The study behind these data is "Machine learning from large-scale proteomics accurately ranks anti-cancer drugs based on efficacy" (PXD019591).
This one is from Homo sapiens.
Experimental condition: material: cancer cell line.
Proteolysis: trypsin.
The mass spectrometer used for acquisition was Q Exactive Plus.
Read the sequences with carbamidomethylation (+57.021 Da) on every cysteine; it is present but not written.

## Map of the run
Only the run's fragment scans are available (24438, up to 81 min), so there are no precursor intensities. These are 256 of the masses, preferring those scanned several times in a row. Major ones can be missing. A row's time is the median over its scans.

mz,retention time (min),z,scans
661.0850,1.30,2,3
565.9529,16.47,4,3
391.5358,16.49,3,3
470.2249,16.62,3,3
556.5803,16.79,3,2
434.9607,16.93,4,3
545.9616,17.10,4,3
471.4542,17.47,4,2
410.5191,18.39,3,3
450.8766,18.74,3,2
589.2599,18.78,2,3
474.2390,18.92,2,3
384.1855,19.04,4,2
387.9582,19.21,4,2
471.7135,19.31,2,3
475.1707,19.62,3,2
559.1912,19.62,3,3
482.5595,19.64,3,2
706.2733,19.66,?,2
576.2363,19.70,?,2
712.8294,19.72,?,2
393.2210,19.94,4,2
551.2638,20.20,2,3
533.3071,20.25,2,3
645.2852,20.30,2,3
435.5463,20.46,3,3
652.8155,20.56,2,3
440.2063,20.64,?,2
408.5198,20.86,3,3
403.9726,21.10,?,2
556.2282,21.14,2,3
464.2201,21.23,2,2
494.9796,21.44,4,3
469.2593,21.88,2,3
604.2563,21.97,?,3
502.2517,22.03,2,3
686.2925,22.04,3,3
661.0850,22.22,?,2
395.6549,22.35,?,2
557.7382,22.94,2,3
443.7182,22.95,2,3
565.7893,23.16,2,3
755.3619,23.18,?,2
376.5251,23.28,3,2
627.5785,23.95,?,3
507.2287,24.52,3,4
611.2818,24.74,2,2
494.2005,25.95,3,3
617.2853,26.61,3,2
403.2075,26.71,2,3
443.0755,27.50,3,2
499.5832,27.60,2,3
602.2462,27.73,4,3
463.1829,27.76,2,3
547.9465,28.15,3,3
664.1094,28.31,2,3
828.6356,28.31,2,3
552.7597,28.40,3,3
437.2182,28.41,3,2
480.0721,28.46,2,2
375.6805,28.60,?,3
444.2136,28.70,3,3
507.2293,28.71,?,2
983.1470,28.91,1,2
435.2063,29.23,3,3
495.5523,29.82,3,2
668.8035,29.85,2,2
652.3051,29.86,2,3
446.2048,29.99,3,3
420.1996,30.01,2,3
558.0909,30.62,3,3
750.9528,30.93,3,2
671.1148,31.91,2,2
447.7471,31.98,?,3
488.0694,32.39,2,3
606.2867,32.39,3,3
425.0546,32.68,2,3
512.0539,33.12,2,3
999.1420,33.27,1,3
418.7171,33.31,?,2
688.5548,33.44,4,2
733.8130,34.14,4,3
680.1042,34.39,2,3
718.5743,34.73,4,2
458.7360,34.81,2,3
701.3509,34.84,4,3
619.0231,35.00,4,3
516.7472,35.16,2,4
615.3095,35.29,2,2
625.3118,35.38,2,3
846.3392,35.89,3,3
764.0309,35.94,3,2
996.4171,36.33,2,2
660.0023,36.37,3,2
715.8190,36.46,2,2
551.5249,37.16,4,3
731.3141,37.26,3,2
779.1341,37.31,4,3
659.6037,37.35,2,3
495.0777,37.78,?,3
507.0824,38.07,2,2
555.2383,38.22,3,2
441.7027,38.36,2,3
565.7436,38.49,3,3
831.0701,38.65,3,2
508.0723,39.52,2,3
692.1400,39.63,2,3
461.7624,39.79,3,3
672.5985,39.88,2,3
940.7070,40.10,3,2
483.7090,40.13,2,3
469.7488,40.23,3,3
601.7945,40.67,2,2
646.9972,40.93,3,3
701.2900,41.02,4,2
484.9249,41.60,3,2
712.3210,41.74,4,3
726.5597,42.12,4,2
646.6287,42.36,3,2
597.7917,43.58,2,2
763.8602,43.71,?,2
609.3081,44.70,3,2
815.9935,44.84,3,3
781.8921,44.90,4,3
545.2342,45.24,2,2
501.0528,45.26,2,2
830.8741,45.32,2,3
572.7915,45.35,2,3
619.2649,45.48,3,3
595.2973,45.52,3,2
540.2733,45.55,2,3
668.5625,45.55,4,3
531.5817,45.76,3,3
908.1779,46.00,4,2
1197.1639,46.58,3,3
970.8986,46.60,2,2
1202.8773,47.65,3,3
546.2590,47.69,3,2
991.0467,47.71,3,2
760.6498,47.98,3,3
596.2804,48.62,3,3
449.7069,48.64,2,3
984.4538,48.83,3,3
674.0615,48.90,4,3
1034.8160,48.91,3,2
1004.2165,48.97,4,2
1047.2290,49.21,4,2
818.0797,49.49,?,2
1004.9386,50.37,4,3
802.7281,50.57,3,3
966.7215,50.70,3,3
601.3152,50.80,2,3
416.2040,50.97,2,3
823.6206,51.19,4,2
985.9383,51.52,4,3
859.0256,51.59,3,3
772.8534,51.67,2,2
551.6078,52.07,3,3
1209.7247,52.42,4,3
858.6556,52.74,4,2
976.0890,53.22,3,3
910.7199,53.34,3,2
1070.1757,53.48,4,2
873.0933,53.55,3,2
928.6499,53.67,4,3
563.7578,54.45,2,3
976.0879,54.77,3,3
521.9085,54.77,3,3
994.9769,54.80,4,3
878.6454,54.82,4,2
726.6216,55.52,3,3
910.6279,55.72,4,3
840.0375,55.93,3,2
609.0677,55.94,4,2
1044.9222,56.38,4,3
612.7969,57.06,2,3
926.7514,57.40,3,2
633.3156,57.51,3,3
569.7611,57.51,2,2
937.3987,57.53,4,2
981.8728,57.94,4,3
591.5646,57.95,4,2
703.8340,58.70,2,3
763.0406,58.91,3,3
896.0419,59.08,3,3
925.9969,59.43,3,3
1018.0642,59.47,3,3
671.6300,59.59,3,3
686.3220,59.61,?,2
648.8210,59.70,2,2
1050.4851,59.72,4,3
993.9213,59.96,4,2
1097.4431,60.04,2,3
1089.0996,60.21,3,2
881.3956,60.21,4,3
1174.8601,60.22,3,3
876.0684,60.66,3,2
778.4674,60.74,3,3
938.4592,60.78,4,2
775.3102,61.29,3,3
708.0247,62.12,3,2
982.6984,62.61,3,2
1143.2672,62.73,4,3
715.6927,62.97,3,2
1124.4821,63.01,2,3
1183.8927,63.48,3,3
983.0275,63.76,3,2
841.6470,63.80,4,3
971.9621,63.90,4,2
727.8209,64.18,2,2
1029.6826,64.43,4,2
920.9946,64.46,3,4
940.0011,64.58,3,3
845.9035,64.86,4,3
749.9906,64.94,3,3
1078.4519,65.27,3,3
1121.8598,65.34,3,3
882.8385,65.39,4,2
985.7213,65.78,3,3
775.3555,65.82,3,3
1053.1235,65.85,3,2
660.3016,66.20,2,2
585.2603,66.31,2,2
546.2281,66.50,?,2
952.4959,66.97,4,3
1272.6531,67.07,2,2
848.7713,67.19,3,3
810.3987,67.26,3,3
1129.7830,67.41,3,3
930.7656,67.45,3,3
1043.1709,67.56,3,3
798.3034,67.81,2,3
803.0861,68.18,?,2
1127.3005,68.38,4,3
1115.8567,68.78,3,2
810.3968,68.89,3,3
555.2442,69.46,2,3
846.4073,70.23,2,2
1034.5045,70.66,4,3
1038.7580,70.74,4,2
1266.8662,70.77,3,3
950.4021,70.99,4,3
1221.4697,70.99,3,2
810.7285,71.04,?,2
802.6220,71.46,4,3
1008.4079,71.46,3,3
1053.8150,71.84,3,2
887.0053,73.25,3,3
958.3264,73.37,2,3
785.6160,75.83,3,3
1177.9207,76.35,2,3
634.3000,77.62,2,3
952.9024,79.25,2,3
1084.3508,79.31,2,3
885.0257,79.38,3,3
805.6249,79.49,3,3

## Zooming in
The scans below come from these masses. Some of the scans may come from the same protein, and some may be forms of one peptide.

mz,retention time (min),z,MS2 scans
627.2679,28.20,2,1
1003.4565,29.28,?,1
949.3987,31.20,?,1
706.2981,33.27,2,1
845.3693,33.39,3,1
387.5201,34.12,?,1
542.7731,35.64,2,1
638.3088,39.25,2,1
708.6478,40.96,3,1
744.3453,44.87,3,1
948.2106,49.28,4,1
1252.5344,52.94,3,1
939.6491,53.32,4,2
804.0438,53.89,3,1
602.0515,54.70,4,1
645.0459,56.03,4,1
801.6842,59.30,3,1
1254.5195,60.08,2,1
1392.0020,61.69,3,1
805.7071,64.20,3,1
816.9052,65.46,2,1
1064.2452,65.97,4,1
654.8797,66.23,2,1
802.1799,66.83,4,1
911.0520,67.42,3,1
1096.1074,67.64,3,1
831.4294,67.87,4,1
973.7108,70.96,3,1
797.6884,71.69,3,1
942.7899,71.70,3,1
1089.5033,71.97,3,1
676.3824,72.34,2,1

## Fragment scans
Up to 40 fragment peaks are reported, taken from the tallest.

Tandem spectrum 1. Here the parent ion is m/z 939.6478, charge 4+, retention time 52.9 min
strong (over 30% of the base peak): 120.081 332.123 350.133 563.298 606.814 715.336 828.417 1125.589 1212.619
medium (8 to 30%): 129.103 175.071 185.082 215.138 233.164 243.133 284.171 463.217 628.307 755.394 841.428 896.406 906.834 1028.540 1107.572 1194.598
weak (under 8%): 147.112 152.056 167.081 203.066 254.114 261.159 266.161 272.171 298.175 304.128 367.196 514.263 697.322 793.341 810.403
Matches:
1) DSFIENSSSNCTSGSS(+79.97)KPNS(+79.97)PSISPSILSNTEHK: long shot
2) DSFIENSSSNCTS(+79.97)GSSKPNS(+79.97)PSISPSILSNTEHK: long shot
3) DSFIENSSS(+79.97)NCTSGSSKPNS(+79.97)PSISPSILSNTEHK: long shot
4) DSFIENSS(+79.97)SNCTSGSSKPNS(+79.97)PSISPSILSNTEHK: long shot
Interpreted peaks (best match): 120.08 is immonium F, 129.10 is y1-H2O+, 147.11 is y1+, 175.07 is a2+, 203.07 is b2+, 215.14 is internal IE-CO, 233.16 is internal FI-CO, 243.13 is internal IE, 261.16 is internal FI, 266.16 is y2-H2O+, 284.17 is y2+, 298.18 is internal PSI, 332.12 is b3-H2O+, 350.13 is b3+, 463.22 is b4+, 514.26 is y4+, 563.30 is y10++, 606.81 is y11++, 628.31 is y5+, 697.32 is y6-H2O+, 715.34 is y6+, 755.39 is y14++, 793.34 is b7+, 810.40 is y7-H2O+, 828.42 is y7+, 1028.54 is y9+, 1107.57 is y10-H2O+, 1125.59 is y10+, 1194.60 is y11-H2O+, 1212.62 is y11+

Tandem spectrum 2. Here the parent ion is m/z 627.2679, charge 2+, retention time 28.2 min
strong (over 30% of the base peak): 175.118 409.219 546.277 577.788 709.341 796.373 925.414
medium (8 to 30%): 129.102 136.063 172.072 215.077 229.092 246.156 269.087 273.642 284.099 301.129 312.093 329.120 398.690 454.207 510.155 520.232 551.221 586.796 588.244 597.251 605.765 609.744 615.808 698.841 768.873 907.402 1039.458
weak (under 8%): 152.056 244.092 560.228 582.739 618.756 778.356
Matches:
1) (+43.01)-GNNESYHYAR: very likely
Interpreted peaks: 175.12 is y1+, 215.08 is b2+, 229.09 is internal NN, 244.09 is internal NE, 246.16 is y2+, 301.13 is internal YH, 312.09 is b3-NH3+, 329.12 is b3+, 398.69 is y6++, 409.22 is y3+, 454.21 is y7-H2O++, 520.23 is y8++, 546.28 is y4+, 551.22 is internal SYHY, 618.76 is precursor-NH3++, 709.34 is y5+, 778.36 is y6-H2O+, 796.37 is y6+, 907.40 is y7-H2O+, 925.41 is y7+, 1039.46 is y8+

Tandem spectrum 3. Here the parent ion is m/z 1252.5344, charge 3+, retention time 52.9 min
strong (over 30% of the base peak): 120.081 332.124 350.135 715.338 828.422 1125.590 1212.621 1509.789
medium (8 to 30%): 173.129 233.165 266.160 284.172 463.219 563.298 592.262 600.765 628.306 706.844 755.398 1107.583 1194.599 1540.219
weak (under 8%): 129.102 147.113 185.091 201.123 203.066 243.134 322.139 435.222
Matches:
1) DSFIENSSSNCTSGSS(+79.97)KPNS(+79.97)PSISPSILSNTEHK: long shot
2) DSFIENS(+79.97)SSNCTSGSSKPNS(+79.97)PSISPSILSNTEHK: long shot
3) DSFIENSS(+79.97)SNCTSGSSKPNS(+79.97)PSISPSILSNTEHK: long shot
4) DSFIENSSS(+79.97)NCTSGSSKPNS(+79.97)PSISPSILSNTEHK: long shot
Interpreted peaks (best match): 120.08 is immonium F, 129.10 is y1-H2O+, 147.11 is y1+, 173.13 is internal SI-CO, 185.09 is internal PS, 201.12 is internal SI, 203.07 is b2+, 243.13 is internal IE, 266.16 is y2-H2O+, 284.17 is y2+, 322.14 is a3+, 332.12 is b3-H2O+, 350.14 is b3+, 435.22 is a4+, 463.22 is b4+, 563.30 is y10++, 592.26 is b5+, 628.31 is y5+, 715.34 is y6+, 755.40 is y14++, 828.42 is y7+, 1107.58 is y10-H2O+, 1125.59 is y10+, 1212.62 is y11+, 1509.79 is y14+

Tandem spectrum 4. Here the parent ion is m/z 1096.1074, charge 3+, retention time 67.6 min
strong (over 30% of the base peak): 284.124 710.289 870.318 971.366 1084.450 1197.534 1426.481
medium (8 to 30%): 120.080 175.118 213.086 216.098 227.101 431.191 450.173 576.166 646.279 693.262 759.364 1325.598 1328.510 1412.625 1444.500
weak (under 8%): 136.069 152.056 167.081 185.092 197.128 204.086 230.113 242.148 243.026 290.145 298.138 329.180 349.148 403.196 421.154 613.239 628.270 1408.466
Matches:
1) (-17.03)-QGT(+79.97)PEASGHDENGTPDAFSQLLTCPYCDR: very likely
2) (-17.03)-QGTPEAS(+79.97)GHDENGTPDAFSQLLTCPYCDR: long shot
Interpreted peaks (best match): 120.08 is immonium F, 175.12 is y1+, 185.09 is internal PD-CO, 213.09 is internal PD, 216.10 is internal SQ, 227.10 is internal PE, 242.15 is internal QL, 284.12 is internal PDA, 290.15 is y2+, 298.14 is internal PEA, 329.18 is internal SQL, 349.15 is b4-H3PO4+, 421.15 is internal CPY, 431.19 is internal PDAF, 450.17 is y3+, 576.17 is b5+, 613.24 is y4+, 646.28 is internal PDAFSQ, 693.26 is y5-NH3+, 710.29 is y5+, 870.32 is y6+, 971.37 is y7+, 1084.45 is y8+, 1197.53 is y9+, 1325.60 is y10+, 1412.63 is y11+, 1426.48 is b14-H2O+, 1444.50 is b14+

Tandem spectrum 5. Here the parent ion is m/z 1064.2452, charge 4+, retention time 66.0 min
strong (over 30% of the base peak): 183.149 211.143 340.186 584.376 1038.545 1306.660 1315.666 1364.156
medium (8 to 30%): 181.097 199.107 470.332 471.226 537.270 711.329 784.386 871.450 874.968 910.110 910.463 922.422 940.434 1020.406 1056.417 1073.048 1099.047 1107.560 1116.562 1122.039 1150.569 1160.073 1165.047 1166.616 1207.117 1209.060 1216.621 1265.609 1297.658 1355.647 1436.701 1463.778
Matches:
1) SSS(+79.97)PTSSLTQPIEMPTLSSS(+79.97)PTEERPTVGPGQQDNPLLK: toss-up
2) SSSPTS(+79.97)SLTQPIEMPTLSSS(+79.97)PTEERPTVGPGQQDNPLLK: long shot
3) SSSPTSS(+79.97)LTQPIEMPTLSSS(+79.97)PTEERPTVGPGQQDNPLLK: long shot
4) SS(+79.97)SPTSSLTQPIEMPTLSSS(+79.97)PTEERPTVGPGQQDNPLLK: long shot
Interpreted peaks (best match): 181.10 is internal PT-H2O, 183.15 is internal PI-CO, 199.11 is internal PT, 211.14 is internal PI, 340.19 is internal PIE, 470.33 is y4+, 471.23 is internal PIEM, 584.38 is y5+, 874.97 is y16++, 910.11 is y25+++, 1038.55 is y19++, 1056.42 is b10+, 1073.05 is y20-H3PO4++, 1116.56 is y21-H3PO4++, 1122.04 is y20++, 1160.07 is y22-H3PO4++, 1166.62 is y11+, 1209.06 is y22++, 1216.62 is y23-H3PO4++, 1265.61 is y23++, 1315.67 is y25-H3PO4++, 1355.65 is y25-H2O++, 1463.78 is y14+

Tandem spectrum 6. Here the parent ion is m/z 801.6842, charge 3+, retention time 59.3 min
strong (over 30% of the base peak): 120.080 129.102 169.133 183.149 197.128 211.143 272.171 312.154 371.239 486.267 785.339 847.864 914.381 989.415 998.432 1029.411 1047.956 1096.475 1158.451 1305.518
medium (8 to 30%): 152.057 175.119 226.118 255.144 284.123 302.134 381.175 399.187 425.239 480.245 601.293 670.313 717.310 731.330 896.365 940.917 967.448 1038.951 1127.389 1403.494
Matches:
1) LPVDSVFNKFEDEDS(+79.97)DDVPR: near certain
Interpreted peaks: 120.08 is immonium F, 169.13 is internal PV-CO, 175.12 is y1+, 183.15 is a2+, 197.13 is internal PV, 211.14 is b2+, 255.14 is y2-NH3+, 272.17 is y2+, 284.12 is internal VDS-H2O, 302.13 is internal VDS, 312.15 is internal PVD, 371.24 is y3+, 399.19 is internal PVDS, 425.24 is b4+, 486.27 is y4+, 601.29 is y5+, 670.31 is y6-H3PO4+, 717.31 is y12-H3PO4++, 785.34 is y7-H3PO4+, 847.86 is y14-H3PO4++, 914.38 is y8-H3PO4+, 940.92 is y16-H3PO4++, 998.43 is y17-H3PO4++, 1029.41 is y9-H3PO4+, 1047.96 is y18-H3PO4++, 1127.39 is y9+, 1158.45 is y10-H3PO4+, 1305.52 is y11-H3PO4+, 1403.49 is y11+

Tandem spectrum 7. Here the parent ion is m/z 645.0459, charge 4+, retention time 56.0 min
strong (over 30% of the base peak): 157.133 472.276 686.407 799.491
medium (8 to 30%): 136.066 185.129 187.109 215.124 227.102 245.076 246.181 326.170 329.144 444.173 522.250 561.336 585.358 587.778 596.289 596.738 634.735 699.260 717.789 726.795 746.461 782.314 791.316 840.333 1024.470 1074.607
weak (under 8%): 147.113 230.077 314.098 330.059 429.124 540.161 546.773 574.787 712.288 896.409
Matches:
1) ALSSLHGDDQDS(+79.97)EDEVLTIPEVK: very likely
Interpreted peaks: 147.11 is y1+, 157.13 is a2+, 185.13 is b2+, 227.10 is internal PE, 245.08 is internal ED, 246.18 is y2+, 326.17 is internal PEV, 472.28 is b5+, 585.36 is y5+, 686.41 is y6+, 726.80 is b14-H3PO4++, 791.32 is b15-H3PO4++, 799.49 is y7+, 896.41 is b9+, 1024.47 is b10+

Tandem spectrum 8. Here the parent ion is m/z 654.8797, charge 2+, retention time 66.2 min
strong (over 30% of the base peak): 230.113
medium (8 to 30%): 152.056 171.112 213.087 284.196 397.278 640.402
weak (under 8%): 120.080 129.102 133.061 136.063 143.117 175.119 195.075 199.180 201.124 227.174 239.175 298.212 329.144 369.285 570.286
Matches:
1) VALILQNVDLPN: very likely
Interpreted peaks: 133.06 is y1+, 143.12 is a2+, 171.11 is b2+, 199.18 is internal LI-CO, 213.09 is y2-NH3+, 227.17 is internal LI, 230.11 is y2+, 284.20 is b3+, 298.21 is internal ALI, 329.14 is internal NVD, 369.29 is a4+, 397.28 is b4+

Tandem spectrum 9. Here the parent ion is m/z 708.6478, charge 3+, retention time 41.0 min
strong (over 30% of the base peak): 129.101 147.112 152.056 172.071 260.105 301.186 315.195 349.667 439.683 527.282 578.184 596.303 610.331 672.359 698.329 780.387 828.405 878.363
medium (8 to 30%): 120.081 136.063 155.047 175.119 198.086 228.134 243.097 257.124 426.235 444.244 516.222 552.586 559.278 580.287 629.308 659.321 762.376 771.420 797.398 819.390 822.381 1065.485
Matches:
1) MQAGQISVQSSEPSS(+79.97)PEPGK: very likely
Interpreted peaks: 129.10 is y1-H2O+, 147.11 is y1+, 257.12 is internal QAG, 260.11 is b2+, 301.19 is y3+, 439.68 is y8++, 516.22 is b5+, 527.28 is y5+, 578.18 is internal PSS(+79.97)PE, 596.30 is y6-H3PO4+, 629.31 is b6+, 698.33 is b7-H2O+, 780.39 is y8-H3PO4+, 797.40 is b8-H2O+, 878.36 is y8+

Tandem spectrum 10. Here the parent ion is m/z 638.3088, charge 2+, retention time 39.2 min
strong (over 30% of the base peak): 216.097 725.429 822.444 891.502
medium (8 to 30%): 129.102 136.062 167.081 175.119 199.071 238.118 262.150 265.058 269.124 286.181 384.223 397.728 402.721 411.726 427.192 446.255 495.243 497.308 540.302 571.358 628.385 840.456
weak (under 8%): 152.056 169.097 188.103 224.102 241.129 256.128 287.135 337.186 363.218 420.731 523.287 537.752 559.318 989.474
Matches:
1) NTAPS(+79.97)PGPSVIR: near certain
Interpreted peaks: 169.10 is internal AP, 175.12 is y1+, 188.10 is a2+, 199.07 is b2-NH3+, 216.10 is b2+, 265.06 is internal PS(+79.97), 269.12 is b3-H2O+, 287.14 is b3+, 363.22 is y7++, 397.73 is y8-H3PO4++, 446.26 is y9-H3PO4++, 495.24 is y9++, 571.36 is y5+, 628.39 is y6+, 725.43 is y7+, 891.50 is y9-H3PO4+, 989.47 is y9+

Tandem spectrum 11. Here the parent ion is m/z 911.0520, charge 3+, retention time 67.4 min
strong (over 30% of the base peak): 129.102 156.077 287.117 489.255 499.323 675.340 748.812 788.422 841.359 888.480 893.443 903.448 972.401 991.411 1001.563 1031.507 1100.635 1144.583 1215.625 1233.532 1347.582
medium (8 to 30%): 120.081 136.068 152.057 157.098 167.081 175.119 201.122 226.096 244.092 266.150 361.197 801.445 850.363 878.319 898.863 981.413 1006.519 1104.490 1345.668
Matches:
1) EDIEM(+15.99)DEIIEEQEDENICFSAR at M+1: toss-up
Interpreted peaks: 120.08 is immonium F, 175.12 is y1+, 878.32 is b7+, 991.41 is b8+, 1104.49 is b9+, 1233.53 is b10+

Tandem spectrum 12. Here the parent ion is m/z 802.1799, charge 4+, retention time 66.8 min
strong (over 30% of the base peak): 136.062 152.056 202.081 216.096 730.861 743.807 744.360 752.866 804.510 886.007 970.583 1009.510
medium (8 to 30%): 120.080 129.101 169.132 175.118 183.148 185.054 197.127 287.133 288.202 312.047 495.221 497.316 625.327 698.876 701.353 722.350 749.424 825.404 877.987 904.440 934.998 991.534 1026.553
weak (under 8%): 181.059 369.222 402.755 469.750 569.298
Matches:
1) NSNPVIAELSQAINSGTLLSKPS(+79.97)PPLPPKR: very likely
Interpreted peaks: 175.12 is y1+, 185.05 is b2-NH3+, 202.08 is b2+, 287.13 is internal SQA, 402.76 is y7++, 495.22 is b5-NH3+, 497.32 is y4+, 625.33 is b6+, 804.51 is y7+, 825.40 is b8+, 886.01 is y17-H3PO4++, 935.00 is y17++, 970.58 is y9-H3PO4+, 991.53 is y18++

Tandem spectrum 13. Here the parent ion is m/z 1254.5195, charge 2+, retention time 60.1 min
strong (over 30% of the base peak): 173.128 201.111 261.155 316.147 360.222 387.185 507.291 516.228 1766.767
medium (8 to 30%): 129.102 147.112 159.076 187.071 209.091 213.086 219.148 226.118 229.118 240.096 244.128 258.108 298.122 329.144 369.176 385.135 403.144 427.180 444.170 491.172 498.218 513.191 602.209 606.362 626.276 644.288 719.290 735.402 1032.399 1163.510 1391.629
Matches:
1) SLDAEQPDYDLDS(+79.97)EDEVFVNK: near certain
Interpreted peaks: 129.10 is y1-H2O+, 147.11 is y1+, 159.08 is internal DA-CO, 173.13 is a2+, 187.07 is internal DA, 213.09 is internal PD, 226.12 is internal QP, 229.12 is internal LD, 240.10 is internal EQ-H2O, 244.13 is y2-NH3+, 258.11 is internal EQ, 261.16 is y2+, 316.15 is b3+, 329.14 is internal AEQ, 360.22 is y3+, 369.18 is b4-H2O+, 387.19 is b4+, 444.17 is internal DAEQ, 491.17 is internal PDYD, 498.22 is b5-H2O+, 507.29 is y4+, 516.23 is b5+, 606.36 is y5+, 626.28 is b6-H2O+, 644.29 is b6+, 719.29 is internal PDYDLD, 735.40 is y6+, 1163.51 is y10-H3PO4+, 1391.63 is y12-H3PO4+, 1766.77 is y15-H3PO4+

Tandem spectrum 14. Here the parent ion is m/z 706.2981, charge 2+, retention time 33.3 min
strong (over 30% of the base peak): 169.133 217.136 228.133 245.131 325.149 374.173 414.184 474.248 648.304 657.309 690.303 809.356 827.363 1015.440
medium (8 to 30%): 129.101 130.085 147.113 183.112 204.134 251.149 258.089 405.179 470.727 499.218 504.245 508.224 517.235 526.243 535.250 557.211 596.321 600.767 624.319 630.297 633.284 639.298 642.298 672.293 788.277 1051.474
Matches:
1) LMELHGEGS(+79.97)SSGK: long shot
2) LMELHGEGSSS(+79.97)GK: long shot
3) LMELHGEGSS(+79.97)SGK: long shot
Interpreted peaks (best match): 129.10 is y1-H2O+, 130.09 is y1-NH3+, 147.11 is y1+, 204.13 is y2+, 217.14 is a2+, 245.13 is b2+, 251.15 is internal LH, 374.17 is b3+, 414.18 is y9-H3PO4++, 470.73 is y10-H3PO4++, 504.25 is y6-H3PO4+, 535.25 is y11-H3PO4++, 596.32 is a5+, 600.77 is y12-H3PO4++, 624.32 is b5+, 633.28 is y7-H3PO4+, 657.31 is precursor-H3PO4++, 690.30 is y8-H3PO4+, 788.28 is y8+, 827.36 is y9-H3PO4+

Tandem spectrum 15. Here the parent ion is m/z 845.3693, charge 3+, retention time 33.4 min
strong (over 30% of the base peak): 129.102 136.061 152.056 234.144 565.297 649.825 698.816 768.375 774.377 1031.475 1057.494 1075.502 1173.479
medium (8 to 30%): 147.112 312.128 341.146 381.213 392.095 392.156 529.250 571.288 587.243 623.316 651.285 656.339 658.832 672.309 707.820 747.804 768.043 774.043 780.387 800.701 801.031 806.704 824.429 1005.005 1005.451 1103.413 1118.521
Matches:
1) QNS(+79.97)PAGNKENIKPNETS(+79.97)PSFSK: likely
2) QNS(+79.97)PAGNKENIKPNET(+79.97)SPSFSK: long shot
Interpreted peaks (best match): 129.10 is y1-H2O+, 147.11 is y1+, 234.14 is y2+, 312.13 is b3-H3PO4+, 341.15 is internal PNE, 381.21 is y3+, 392.10 is b3-H2O+, 565.30 is y5+, 587.24 is y10++, 651.29 is y11++, 672.31 is b12-H2O++, 780.39 is y14-H3PO4++, 1075.50 is y10-H3PO4+, 1103.41 is b10-NH3+, 1173.48 is y10+

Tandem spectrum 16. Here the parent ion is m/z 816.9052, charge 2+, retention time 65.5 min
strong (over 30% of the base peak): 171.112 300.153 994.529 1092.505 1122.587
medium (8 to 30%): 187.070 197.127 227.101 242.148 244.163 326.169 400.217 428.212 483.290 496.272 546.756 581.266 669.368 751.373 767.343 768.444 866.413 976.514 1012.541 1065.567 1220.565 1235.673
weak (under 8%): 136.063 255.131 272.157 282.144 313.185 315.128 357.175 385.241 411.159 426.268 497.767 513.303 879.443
Matches:
1) IGELGAPEVWGLS(+79.97)PK: near certain
Interpreted peaks: 171.11 is b2+, 187.07 is internal GE, 227.10 is internal PE, 242.15 is internal LGA, 244.16 is y2+, 272.16 is a3+, 282.14 is b3-H2O+, 300.15 is b3+, 313.19 is y3-H3PO4+, 326.17 is internal PEV, 357.18 is internal GELG, 411.16 is y3+, 426.27 is y4-H3PO4+, 483.29 is y5-H3PO4+, 497.77 is y9-H3PO4++, 546.76 is y9++, 581.27 is y5+, 669.37 is y6-H3PO4+, 767.34 is y6+, 866.41 is y7+, 994.53 is y9-H3PO4+, 1065.57 is y10-H3PO4+, 1092.51 is y9+, 1122.59 is y11-H3PO4+, 1220.57 is y11+, 1235.67 is y12-H3PO4+

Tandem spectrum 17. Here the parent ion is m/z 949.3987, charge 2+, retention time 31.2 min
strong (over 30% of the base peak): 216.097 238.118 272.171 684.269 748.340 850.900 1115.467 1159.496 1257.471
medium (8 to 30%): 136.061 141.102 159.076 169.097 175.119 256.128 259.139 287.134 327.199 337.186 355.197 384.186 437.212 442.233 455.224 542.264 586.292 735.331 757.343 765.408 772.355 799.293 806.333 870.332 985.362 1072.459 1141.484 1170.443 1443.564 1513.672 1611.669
Matches:
1) SAGAPASVSGQDADGSTS(+79.97)PR: very likely
Interpreted peaks: 141.10 is internal AP-CO, 159.08 is b2+, 169.10 is internal AP, 175.12 is y1+, 216.10 is b3+, 238.12 is internal PAS-H2O, 256.13 is internal PAS, 259.14 is a4+, 272.17 is y2+, 287.13 is b4+, 355.20 is internal PASV, 384.19 is b5+, 437.21 is b6-H2O+, 455.22 is b6+, 586.29 is y6-H3PO4+, 684.27 is y6+, 757.34 is y16-H3PO4++, 772.36 is y8-H3PO4+, 799.29 is y7+, 806.33 is y16++, 870.33 is y8+, 985.36 is y9+, 1072.46 is y11-H3PO4+, 1159.50 is y12-H3PO4+, 1170.44 is y11+, 1257.47 is y12+, 1443.56 is y14+, 1513.67 is y16-H3PO4+, 1611.67 is y16+

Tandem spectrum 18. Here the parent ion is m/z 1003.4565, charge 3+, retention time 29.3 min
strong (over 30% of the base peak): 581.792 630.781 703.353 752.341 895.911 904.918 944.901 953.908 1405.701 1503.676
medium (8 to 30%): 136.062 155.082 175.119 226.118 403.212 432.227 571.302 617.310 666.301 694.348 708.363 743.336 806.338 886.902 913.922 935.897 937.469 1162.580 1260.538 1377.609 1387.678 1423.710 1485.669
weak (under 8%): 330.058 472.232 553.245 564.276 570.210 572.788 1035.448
Matches: no reliable match

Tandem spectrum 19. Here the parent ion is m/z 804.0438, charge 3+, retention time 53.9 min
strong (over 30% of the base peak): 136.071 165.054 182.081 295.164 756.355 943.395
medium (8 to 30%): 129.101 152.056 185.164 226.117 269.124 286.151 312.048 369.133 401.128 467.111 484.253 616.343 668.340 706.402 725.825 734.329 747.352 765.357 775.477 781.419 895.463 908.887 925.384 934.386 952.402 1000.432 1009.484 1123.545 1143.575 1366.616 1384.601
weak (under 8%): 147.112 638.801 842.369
Matches:
1) ERPTPSLNNNCTTSEDSLVLY: near certain
Interpreted peaks: 182.08 is y1+, 269.12 is b2-NH3+, 286.15 is b2+, 295.16 is y2+, 484.25 is b4+, 668.34 is b6+, 734.33 is b13-H2O++, 781.42 is b7+, 842.37 is b15-H2O++, 895.46 is b8+, 908.89 is b16++, 943.40 is b17-H2O++, 952.40 is b17++, 1000.43 is b18-NH3++, 1123.55 is b10+, 1366.62 is b12-H2O+

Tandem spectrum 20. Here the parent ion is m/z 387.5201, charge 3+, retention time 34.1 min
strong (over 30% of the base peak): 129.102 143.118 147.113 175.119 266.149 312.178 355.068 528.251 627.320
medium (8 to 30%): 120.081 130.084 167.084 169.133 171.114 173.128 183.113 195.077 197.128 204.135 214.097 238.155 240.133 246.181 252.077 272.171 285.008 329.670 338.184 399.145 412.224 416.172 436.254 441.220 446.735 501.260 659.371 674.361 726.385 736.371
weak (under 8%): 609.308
Matches:
1) GIS(+79.97)PVVSEHR: near certain
Interpreted peaks: 143.12 is a2+, 169.13 is internal PV-CO, 171.11 is b2+, 175.12 is y1+, 197.13 is internal PV, 240.13 is b3-H3PO4+, 312.18 is y2+, 412.22 is y7++, 436.25 is b5-H3PO4+, 441.22 is y3+, 446.74 is y8-H3PO4++, 528.25 is y4+, 609.31 is y5-H2O+, 627.32 is y5+, 726.39 is y6+

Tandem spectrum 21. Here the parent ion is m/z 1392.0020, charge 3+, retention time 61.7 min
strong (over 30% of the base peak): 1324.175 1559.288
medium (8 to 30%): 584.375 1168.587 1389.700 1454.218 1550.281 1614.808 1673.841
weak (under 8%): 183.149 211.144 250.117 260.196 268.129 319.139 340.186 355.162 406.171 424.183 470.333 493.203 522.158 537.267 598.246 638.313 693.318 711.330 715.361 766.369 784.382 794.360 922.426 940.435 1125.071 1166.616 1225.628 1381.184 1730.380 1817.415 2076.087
Matches:
1) SSS(+79.97)PTSSLTQPIEMPTLSSSPTEERPTVGPGQQDNPLLK: long shot
2) S(+79.97)SSPTSSLTQPIEMPTLSSSPTEERPTVGPGQQDNPLLK: long shot
3) SSSPTSSLTQPIEMPT(+79.97)LSSSPTEERPTVGPGQQDNPLLK: long shot
4) SSSPTSSLTQPIEMPTLSSS(+79.97)PTEERPTVGPGQQDNPLLK: long shot
Interpreted peaks (best match): 260.20 is y2+, 340.19 is internal PIE, 470.33 is y4+, 522.16 is b5-H2O+, 584.38 is y5+, 1166.62 is y11+, 1168.59 is b12-H3PO4+, 1225.63 is y23++, 1381.18 is y26-H2O++, 1614.81 is y30-H2O++

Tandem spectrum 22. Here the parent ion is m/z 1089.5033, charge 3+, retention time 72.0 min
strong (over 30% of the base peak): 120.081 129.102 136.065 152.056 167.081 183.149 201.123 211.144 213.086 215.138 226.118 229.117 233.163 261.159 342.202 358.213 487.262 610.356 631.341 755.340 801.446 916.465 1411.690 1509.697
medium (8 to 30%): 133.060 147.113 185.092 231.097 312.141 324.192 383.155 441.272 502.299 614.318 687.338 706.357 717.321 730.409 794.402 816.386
Matches:
1) EVLVEDMVSQEEAQGLPSS(+79.97)ELDAVENQLK: toss-up
2) EVLVEDMVSQEEAQGLPS(+79.97)SELDAVENQLK: long shot
Interpreted peaks (best match): 129.10 is y1-H2O+, 147.11 is y1+, 167.08 is internal PS-H2O, 183.15 is internal LP-CO, 185.09 is internal PS, 201.12 is a2+, 211.14 is internal LP, 229.12 is b2+, 324.19 is b3-H2O+, 342.20 is b3+, 441.27 is b4+, 502.30 is y4+, 614.32 is y5-NH3+, 631.34 is y5+, 706.36 is y13-H3PO4++, 730.41 is y6+, 755.34 is y13++, 801.45 is y7+, 816.39 is b7+, 916.47 is y8+, 1411.69 is y13-H3PO4+, 1509.70 is y13+

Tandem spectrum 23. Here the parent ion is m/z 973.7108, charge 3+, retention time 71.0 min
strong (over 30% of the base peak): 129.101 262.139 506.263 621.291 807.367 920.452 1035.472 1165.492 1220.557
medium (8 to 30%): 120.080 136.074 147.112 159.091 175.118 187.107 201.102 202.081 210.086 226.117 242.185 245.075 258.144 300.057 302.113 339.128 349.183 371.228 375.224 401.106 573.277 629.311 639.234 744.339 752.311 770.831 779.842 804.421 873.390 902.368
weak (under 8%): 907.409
Matches:
1) LKEEEDEYET(+79.97)S(+79.97)GEGQDIWDMLDK: likely
2) LKEEEDEY(+79.97)ETS(+79.97)GEGQDIWDMLDK: long shot
3) LKEEEDEY(+79.97)ET(+79.97)SGEGQDIWDMLDK: long shot
Interpreted peaks (best match): 129.10 is y1-H2O+, 136.07 is immonium Y, 147.11 is y1+, 159.09 is immonium W, 242.19 is b2+, 245.08 is internal ED, 258.14 is internal KE, 262.14 is y2+, 302.11 is internal WD, 371.23 is b3+, 375.22 is y3+, 506.26 is y4+, 621.29 is y5+, 629.31 is b5+, 744.34 is b6+, 807.37 is y6+, 920.45 is y7+, 1035.47 is y8+, 1165.49 is b9+, 1220.56 is y10+

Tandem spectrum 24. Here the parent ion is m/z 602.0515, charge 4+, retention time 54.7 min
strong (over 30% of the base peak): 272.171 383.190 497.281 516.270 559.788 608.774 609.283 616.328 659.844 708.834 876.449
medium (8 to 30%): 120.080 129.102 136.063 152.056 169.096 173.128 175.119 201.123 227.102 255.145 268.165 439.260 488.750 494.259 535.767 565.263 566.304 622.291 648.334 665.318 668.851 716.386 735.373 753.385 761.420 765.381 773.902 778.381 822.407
Matches:
1) APVPEPGLDLSLSPRPDS(+79.97)PQPR: near certain
Interpreted peaks: 169.10 is b2+, 173.13 is internal LS-CO, 175.12 is y1+, 201.12 is internal LS, 227.10 is internal PE, 255.15 is y2-NH3+, 268.17 is b3+, 272.17 is y2+, 383.19 is internal PGLD, 494.26 is b5+, 497.28 is y4+, 516.27 is y9-H3PO4++, 559.79 is y10-H3PO4++, 565.26 is y9++, 566.30 is y5-H3PO4+, 608.77 is y10++, 609.28 is internal PEPGLD, 616.33 is y11-H3PO4++, 648.33 is b7+, 659.84 is y12-H3PO4++, 665.32 is y11++, 708.83 is y12++, 716.39 is y13-H3PO4++, 761.42 is b8+, 765.38 is y13++, 773.90 is y14-H3PO4++, 778.38 is y7-H3PO4+, 876.45 is b9+

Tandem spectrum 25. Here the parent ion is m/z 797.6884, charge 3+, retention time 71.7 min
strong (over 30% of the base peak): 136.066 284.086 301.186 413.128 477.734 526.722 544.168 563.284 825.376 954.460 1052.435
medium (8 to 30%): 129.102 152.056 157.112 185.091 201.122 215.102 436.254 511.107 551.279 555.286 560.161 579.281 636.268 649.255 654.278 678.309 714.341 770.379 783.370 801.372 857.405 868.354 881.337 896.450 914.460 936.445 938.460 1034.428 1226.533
Matches:
1) VGS(+79.97)PLDYSLVDLPSTNGQS(+79.97)PGK: near certain
Interpreted peaks: 129.10 is a2+, 185.09 is internal PS, 201.12 is internal SL, 215.10 is internal VD, 301.19 is y3+, 436.25 is b5-H3PO4+, 477.73 is y10-H3PO4++, 526.72 is y10++, 551.28 is b6-H3PO4+, 555.29 is y6-H3PO4+, 649.26 is b6+, 714.34 is b7-H3PO4+, 770.38 is y8-H3PO4+, 801.37 is b8-H3PO4+, 857.41 is y9-H3PO4+, 868.35 is y8+, 881.34 is b8-H2O+, 914.46 is b9-H3PO4+, 954.46 is y10-H3PO4+, 1034.43 is y10-H2O+, 1052.44 is y10+, 1226.53 is b11+

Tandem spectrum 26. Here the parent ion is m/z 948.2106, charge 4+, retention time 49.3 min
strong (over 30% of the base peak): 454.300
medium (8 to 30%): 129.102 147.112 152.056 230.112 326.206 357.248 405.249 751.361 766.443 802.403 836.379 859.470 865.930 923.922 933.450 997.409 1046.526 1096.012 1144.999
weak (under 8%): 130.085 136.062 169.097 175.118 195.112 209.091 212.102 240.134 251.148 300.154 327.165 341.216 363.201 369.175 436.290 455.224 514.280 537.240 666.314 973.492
Matches:
1) QPTQPPPLPAAEAEKPESSVSSATGDGNLS(+79.97)PSQPPLK: very likely
Interpreted peaks: 129.10 is y1-H2O+, 130.09 is y1-NH3+, 147.11 is y1+, 169.10 is internal PA, 195.11 is internal PP, 209.09 is b2-NH3+, 212.10 is internal TQ-H2O, 230.11 is internal TQ, 240.13 is internal PAA, 327.17 is b3+, 357.25 is y3+, 369.18 is internal PAAE, 405.25 is internal PPPL, 436.29 is y4-H2O+, 454.30 is y4+, 455.22 is b4+, 766.44 is y7+, 859.47 is b8+, 933.45 is y8+, 1046.53 is y9+

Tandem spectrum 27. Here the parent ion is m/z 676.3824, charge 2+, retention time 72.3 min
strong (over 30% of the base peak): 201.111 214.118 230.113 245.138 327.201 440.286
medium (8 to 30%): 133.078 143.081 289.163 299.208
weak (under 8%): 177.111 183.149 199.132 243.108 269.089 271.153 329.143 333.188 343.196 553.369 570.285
Relative to scan 8, the neutral mass is about 43.01 Da heavier. Shared peaks include scan 8's y2+. Moved by the same mass: that scan's b2+ to 214.12, b3+ to 327.20, b4+ to 440.29.
Matches:
1) (+43.01)-VALILQNVDLPN: very likely
Interpreted peaks: 143.08 is b1+, 214.12 is b2+, 230.11 is y2+, 243.11 is internal QN, 299.21 is a3+, 327.20 is b3+, 329.14 is internal NVD, 343.20 is y3+, 440.29 is b4+, 553.37 is b5+

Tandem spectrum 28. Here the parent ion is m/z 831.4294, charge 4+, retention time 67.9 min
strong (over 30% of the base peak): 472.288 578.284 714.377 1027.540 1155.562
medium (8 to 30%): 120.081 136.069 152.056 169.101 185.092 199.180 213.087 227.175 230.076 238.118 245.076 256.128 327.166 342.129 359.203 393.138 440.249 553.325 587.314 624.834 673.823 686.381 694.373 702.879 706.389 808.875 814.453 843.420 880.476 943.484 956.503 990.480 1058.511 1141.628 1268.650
Matches:
1) RPLSAS(+79.97)LGQLNEVGLPSAAILPDEGAVDLPSR: toss-up
2) RPLS(+79.97)ASLGQLNEVGLPSAAILPDEGAVDLPSR: toss-up
Interpreted peaks (best match): 185.09 is internal PS, 199.18 is internal IL-CO, 213.09 is internal PD, 227.18 is internal IL, 238.12 is internal PSA-H2O, 245.08 is internal DE, 256.13 is internal PSA, 327.17 is internal PSAA, 342.13 is internal PDE, 359.20 is y3+, 440.25 is internal PSAAI, 472.29 is y4+, 578.28 is y11++, 587.31 is y5+, 624.83 is b12-H3PO4++, 673.82 is b12++, 686.38 is y6+, 702.88 is b14-H3PO4++, 943.48 is y9+, 990.48 is b9+, 1058.51 is y10+, 1141.63 is b23-H3PO4++, 1155.56 is y11+, 1268.65 is y12+

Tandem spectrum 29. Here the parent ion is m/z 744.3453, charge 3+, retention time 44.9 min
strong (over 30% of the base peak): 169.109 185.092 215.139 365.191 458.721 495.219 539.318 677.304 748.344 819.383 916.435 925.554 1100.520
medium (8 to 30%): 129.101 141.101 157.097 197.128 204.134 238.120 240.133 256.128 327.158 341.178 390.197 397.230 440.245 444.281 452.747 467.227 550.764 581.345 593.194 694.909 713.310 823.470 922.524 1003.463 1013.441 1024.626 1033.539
Matches:
1) VPSALAPAS(+79.97)QEPSPAASAEADGK: very likely
Interpreted peaks: 129.10 is y1-H2O+, 157.10 is internal PS-CO, 185.09 is internal PS, 197.13 is b2+, 204.13 is y2+, 238.12 is internal PSA-H2O, 240.13 is internal APA, 256.13 is internal PSA, 390.20 is y4+, 458.72 is y10++, 539.32 is b6+, 550.76 is y12++, 593.19 is internal PAS(+79.97)QE, 677.30 is y7+, 748.34 is y8+, 819.38 is y9+, 916.44 is y10+, 1003.46 is y11+, 1100.52 is y12+

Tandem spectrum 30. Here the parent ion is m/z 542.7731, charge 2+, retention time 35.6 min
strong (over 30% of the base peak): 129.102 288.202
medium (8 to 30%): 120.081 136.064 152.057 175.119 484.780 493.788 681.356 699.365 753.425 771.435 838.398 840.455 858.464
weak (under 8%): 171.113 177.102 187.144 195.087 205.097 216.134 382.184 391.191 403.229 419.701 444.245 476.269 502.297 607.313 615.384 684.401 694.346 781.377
Matches:
1) KSSS(+79.97)LVDIR: very likely
2) KSS(+79.97)SLVDIR: long shot
Interpreted peaks (best match): 175.12 is y1+, 216.13 is b2+, 288.20 is y2+, 403.23 is y3+, 493.79 is precursor-H3PO4++, 502.30 is y4+, 615.38 is y5+, 684.40 is y6-H3PO4+, 699.37 is b7-H3PO4+, 771.44 is y7-H3PO4+, 858.46 is y8-H3PO4+

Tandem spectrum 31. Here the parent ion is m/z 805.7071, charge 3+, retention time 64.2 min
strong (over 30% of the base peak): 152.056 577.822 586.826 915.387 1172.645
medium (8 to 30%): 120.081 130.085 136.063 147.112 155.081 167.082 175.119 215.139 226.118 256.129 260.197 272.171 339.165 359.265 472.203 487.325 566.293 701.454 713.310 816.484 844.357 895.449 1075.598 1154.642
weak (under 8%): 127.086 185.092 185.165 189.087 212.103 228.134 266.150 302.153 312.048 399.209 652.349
Matches:
1) STSDGS(+79.97)PVMAVMPGTTDTIQVLK: likely
2) STS(+79.97)DGSPVMAVMPGTTDTIQVLK: long shot
Interpreted peaks (best match): 127.09 is internal PG-CO, 130.09 is y1-NH3+, 147.11 is y1+, 155.08 is internal PG, 189.09 is b2+, 215.14 is internal TI, 228.13 is internal QV, 256.13 is internal PGT, 260.20 is y2+, 302.15 is internal VMA, 359.27 is y3+, 399.21 is internal PVMA, 472.20 is internal PGTTD, 487.33 is y4+, 577.82 is y11-H2O++, 586.83 is y11++, 652.35 is y12++, 701.45 is y6+, 713.31 is b8-H3PO4+, 816.48 is y7+, 844.36 is b9-H3PO4+, 915.39 is b10-H3PO4+, 1075.60 is y10+, 1154.64 is y11-H2O+, 1172.65 is y11+

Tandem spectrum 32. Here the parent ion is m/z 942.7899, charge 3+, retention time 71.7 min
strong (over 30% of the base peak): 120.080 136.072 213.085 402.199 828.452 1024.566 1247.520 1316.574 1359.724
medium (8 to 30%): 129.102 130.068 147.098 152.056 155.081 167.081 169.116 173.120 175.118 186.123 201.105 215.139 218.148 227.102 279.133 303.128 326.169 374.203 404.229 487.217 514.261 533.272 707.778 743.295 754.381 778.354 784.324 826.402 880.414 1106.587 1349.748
Matches: none found

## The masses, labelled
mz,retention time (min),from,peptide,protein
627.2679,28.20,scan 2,(+43.01)-GNNESYHYAR,GBE1
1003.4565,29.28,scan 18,unknown,-
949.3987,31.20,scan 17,SAGAPASVSGQDADGSTS(+79.97)PR,MATK
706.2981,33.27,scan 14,LMELHGEGS(+79.97)SSGK (site uncertain),RPS3A
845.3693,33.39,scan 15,QNS(+79.97)PAGNKENIKPNETS(+79.97)PSFSK (site uncertain),ATXN2
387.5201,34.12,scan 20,GIS(+79.97)PVVSEHR,ATXN2
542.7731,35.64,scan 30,KSSS(+79.97)LVDIR (site uncertain),ALS2
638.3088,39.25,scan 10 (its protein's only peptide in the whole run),NTAPS(+79.97)PGPSVIR,PLEKHG2 (rests on one peptide)
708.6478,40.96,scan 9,MQAGQISVQSSEPSS(+79.97)PEPGK,ZEB1
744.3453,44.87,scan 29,VPSALAPAS(+79.97)QEPSPAASAEADGK,DNM1L
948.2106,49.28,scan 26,QPTQPPPLPAAEAEKPESSVSSATGDGNLS(+79.97)PSQPPLK,ZEB1
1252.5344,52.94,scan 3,DSFIENSSSNCTSGSS(+79.97)KPNS(+79.97)PSISPSILSNTEHK (only a guess),"ATXN2, if the peptide is right"
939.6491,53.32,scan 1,DSFIENSSSNCTSGSS(+79.97)KPNS(+79.97)PSISPSILSNTEHK (only a guess),"ATXN2, if the peptide is right"
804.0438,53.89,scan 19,ERPTPSLNNNCTTSEDSLVLY,EPRS1
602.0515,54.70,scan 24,APVPEPGLDLSLSPRPDS(+79.97)PQPR,PPP1R35
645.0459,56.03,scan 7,ALSSLHGDDQDS(+79.97)EDEVLTIPEVK,IGF2R
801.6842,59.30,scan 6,LPVDSVFNKFEDEDS(+79.97)DDVPR,RBM25
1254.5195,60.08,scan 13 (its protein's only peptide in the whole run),SLDAEQPDYDLDS(+79.97)EDEVFVNK,EPC1 (rests on one peptide)
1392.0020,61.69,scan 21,SSS(+79.97)PTSSLTQPIEMPTLSSSPTEERPTVGPGQQDNPLLK (only a guess),"KDM3B, if the peptide is right"
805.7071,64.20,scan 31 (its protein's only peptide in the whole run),STSDGS(+79.97)PVMAVMPGTTDTIQVLK (site uncertain),DICER1 (rests on one peptide)
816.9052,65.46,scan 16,IGELGAPEVWGLS(+79.97)PK,NKAP
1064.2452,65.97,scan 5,SSS(+79.97)PTSSLTQPIEMPTLSSS(+79.97)PTEERPTVGPGQQDNPLLK (only a guess),"KDM3B, if the peptide is right"
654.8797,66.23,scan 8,VALILQNVDLPN,GBE1
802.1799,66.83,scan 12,NSNPVIAELSQAINSGTLLSKPS(+79.97)PPLPPKR,PHACTR4
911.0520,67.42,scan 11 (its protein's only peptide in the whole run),EDIEM(+15.99)DEIIEEQEDENICFSAR at M+1 (only a guess),"NCAPD3, if the peptide is right (rests on one peptide)"
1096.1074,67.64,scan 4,(-17.03)-QGT(+79.97)PEASGHDENGTPDAFSQLLTCPYCDR (site uncertain),ZEB1
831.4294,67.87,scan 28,RPLSAS(+79.97)LGQLNEVGLPSAAILPDEGAVDLPSR (site uncertain),RC3H1
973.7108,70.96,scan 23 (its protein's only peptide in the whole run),LKEEEDEYET(+79.97)S(+79.97)GEGQDIWDMLDK (site uncertain),TDP1 (rests on one peptide)
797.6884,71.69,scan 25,VGS(+79.97)PLDYSLVDLPSTNGQS(+79.97)PGK,RSF1
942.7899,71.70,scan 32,unknown,-
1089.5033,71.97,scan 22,EVLVEDMVSQEEAQGLPSS(+79.97)ELDAVENQLK (site uncertain),ZNF24
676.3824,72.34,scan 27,(+43.01)-VALILQNVDLPN,GBE1

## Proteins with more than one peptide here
- Scans 2, 8 and 27: 2 peptides of 1,4-alpha-glucan-branching enzyme (GBE1, Q04446). These scans cover residues 555-564 and 691-702 of its 702 residues.
- Scans 4, 9 and 26: 3 peptides of Zinc finger E-box-binding homeobox 1 (ZEB1, P37275). These scans cover residues 149-177, 554-590 and 632-651 of its 1124 residues.
- Scans 15 and 20: 2 peptides of Ataxin-2 (ATXN2, Q99700). These scans cover residues 756-777 and 782-791 of its 1313 residues. Scans 1 and 3 may belong here too.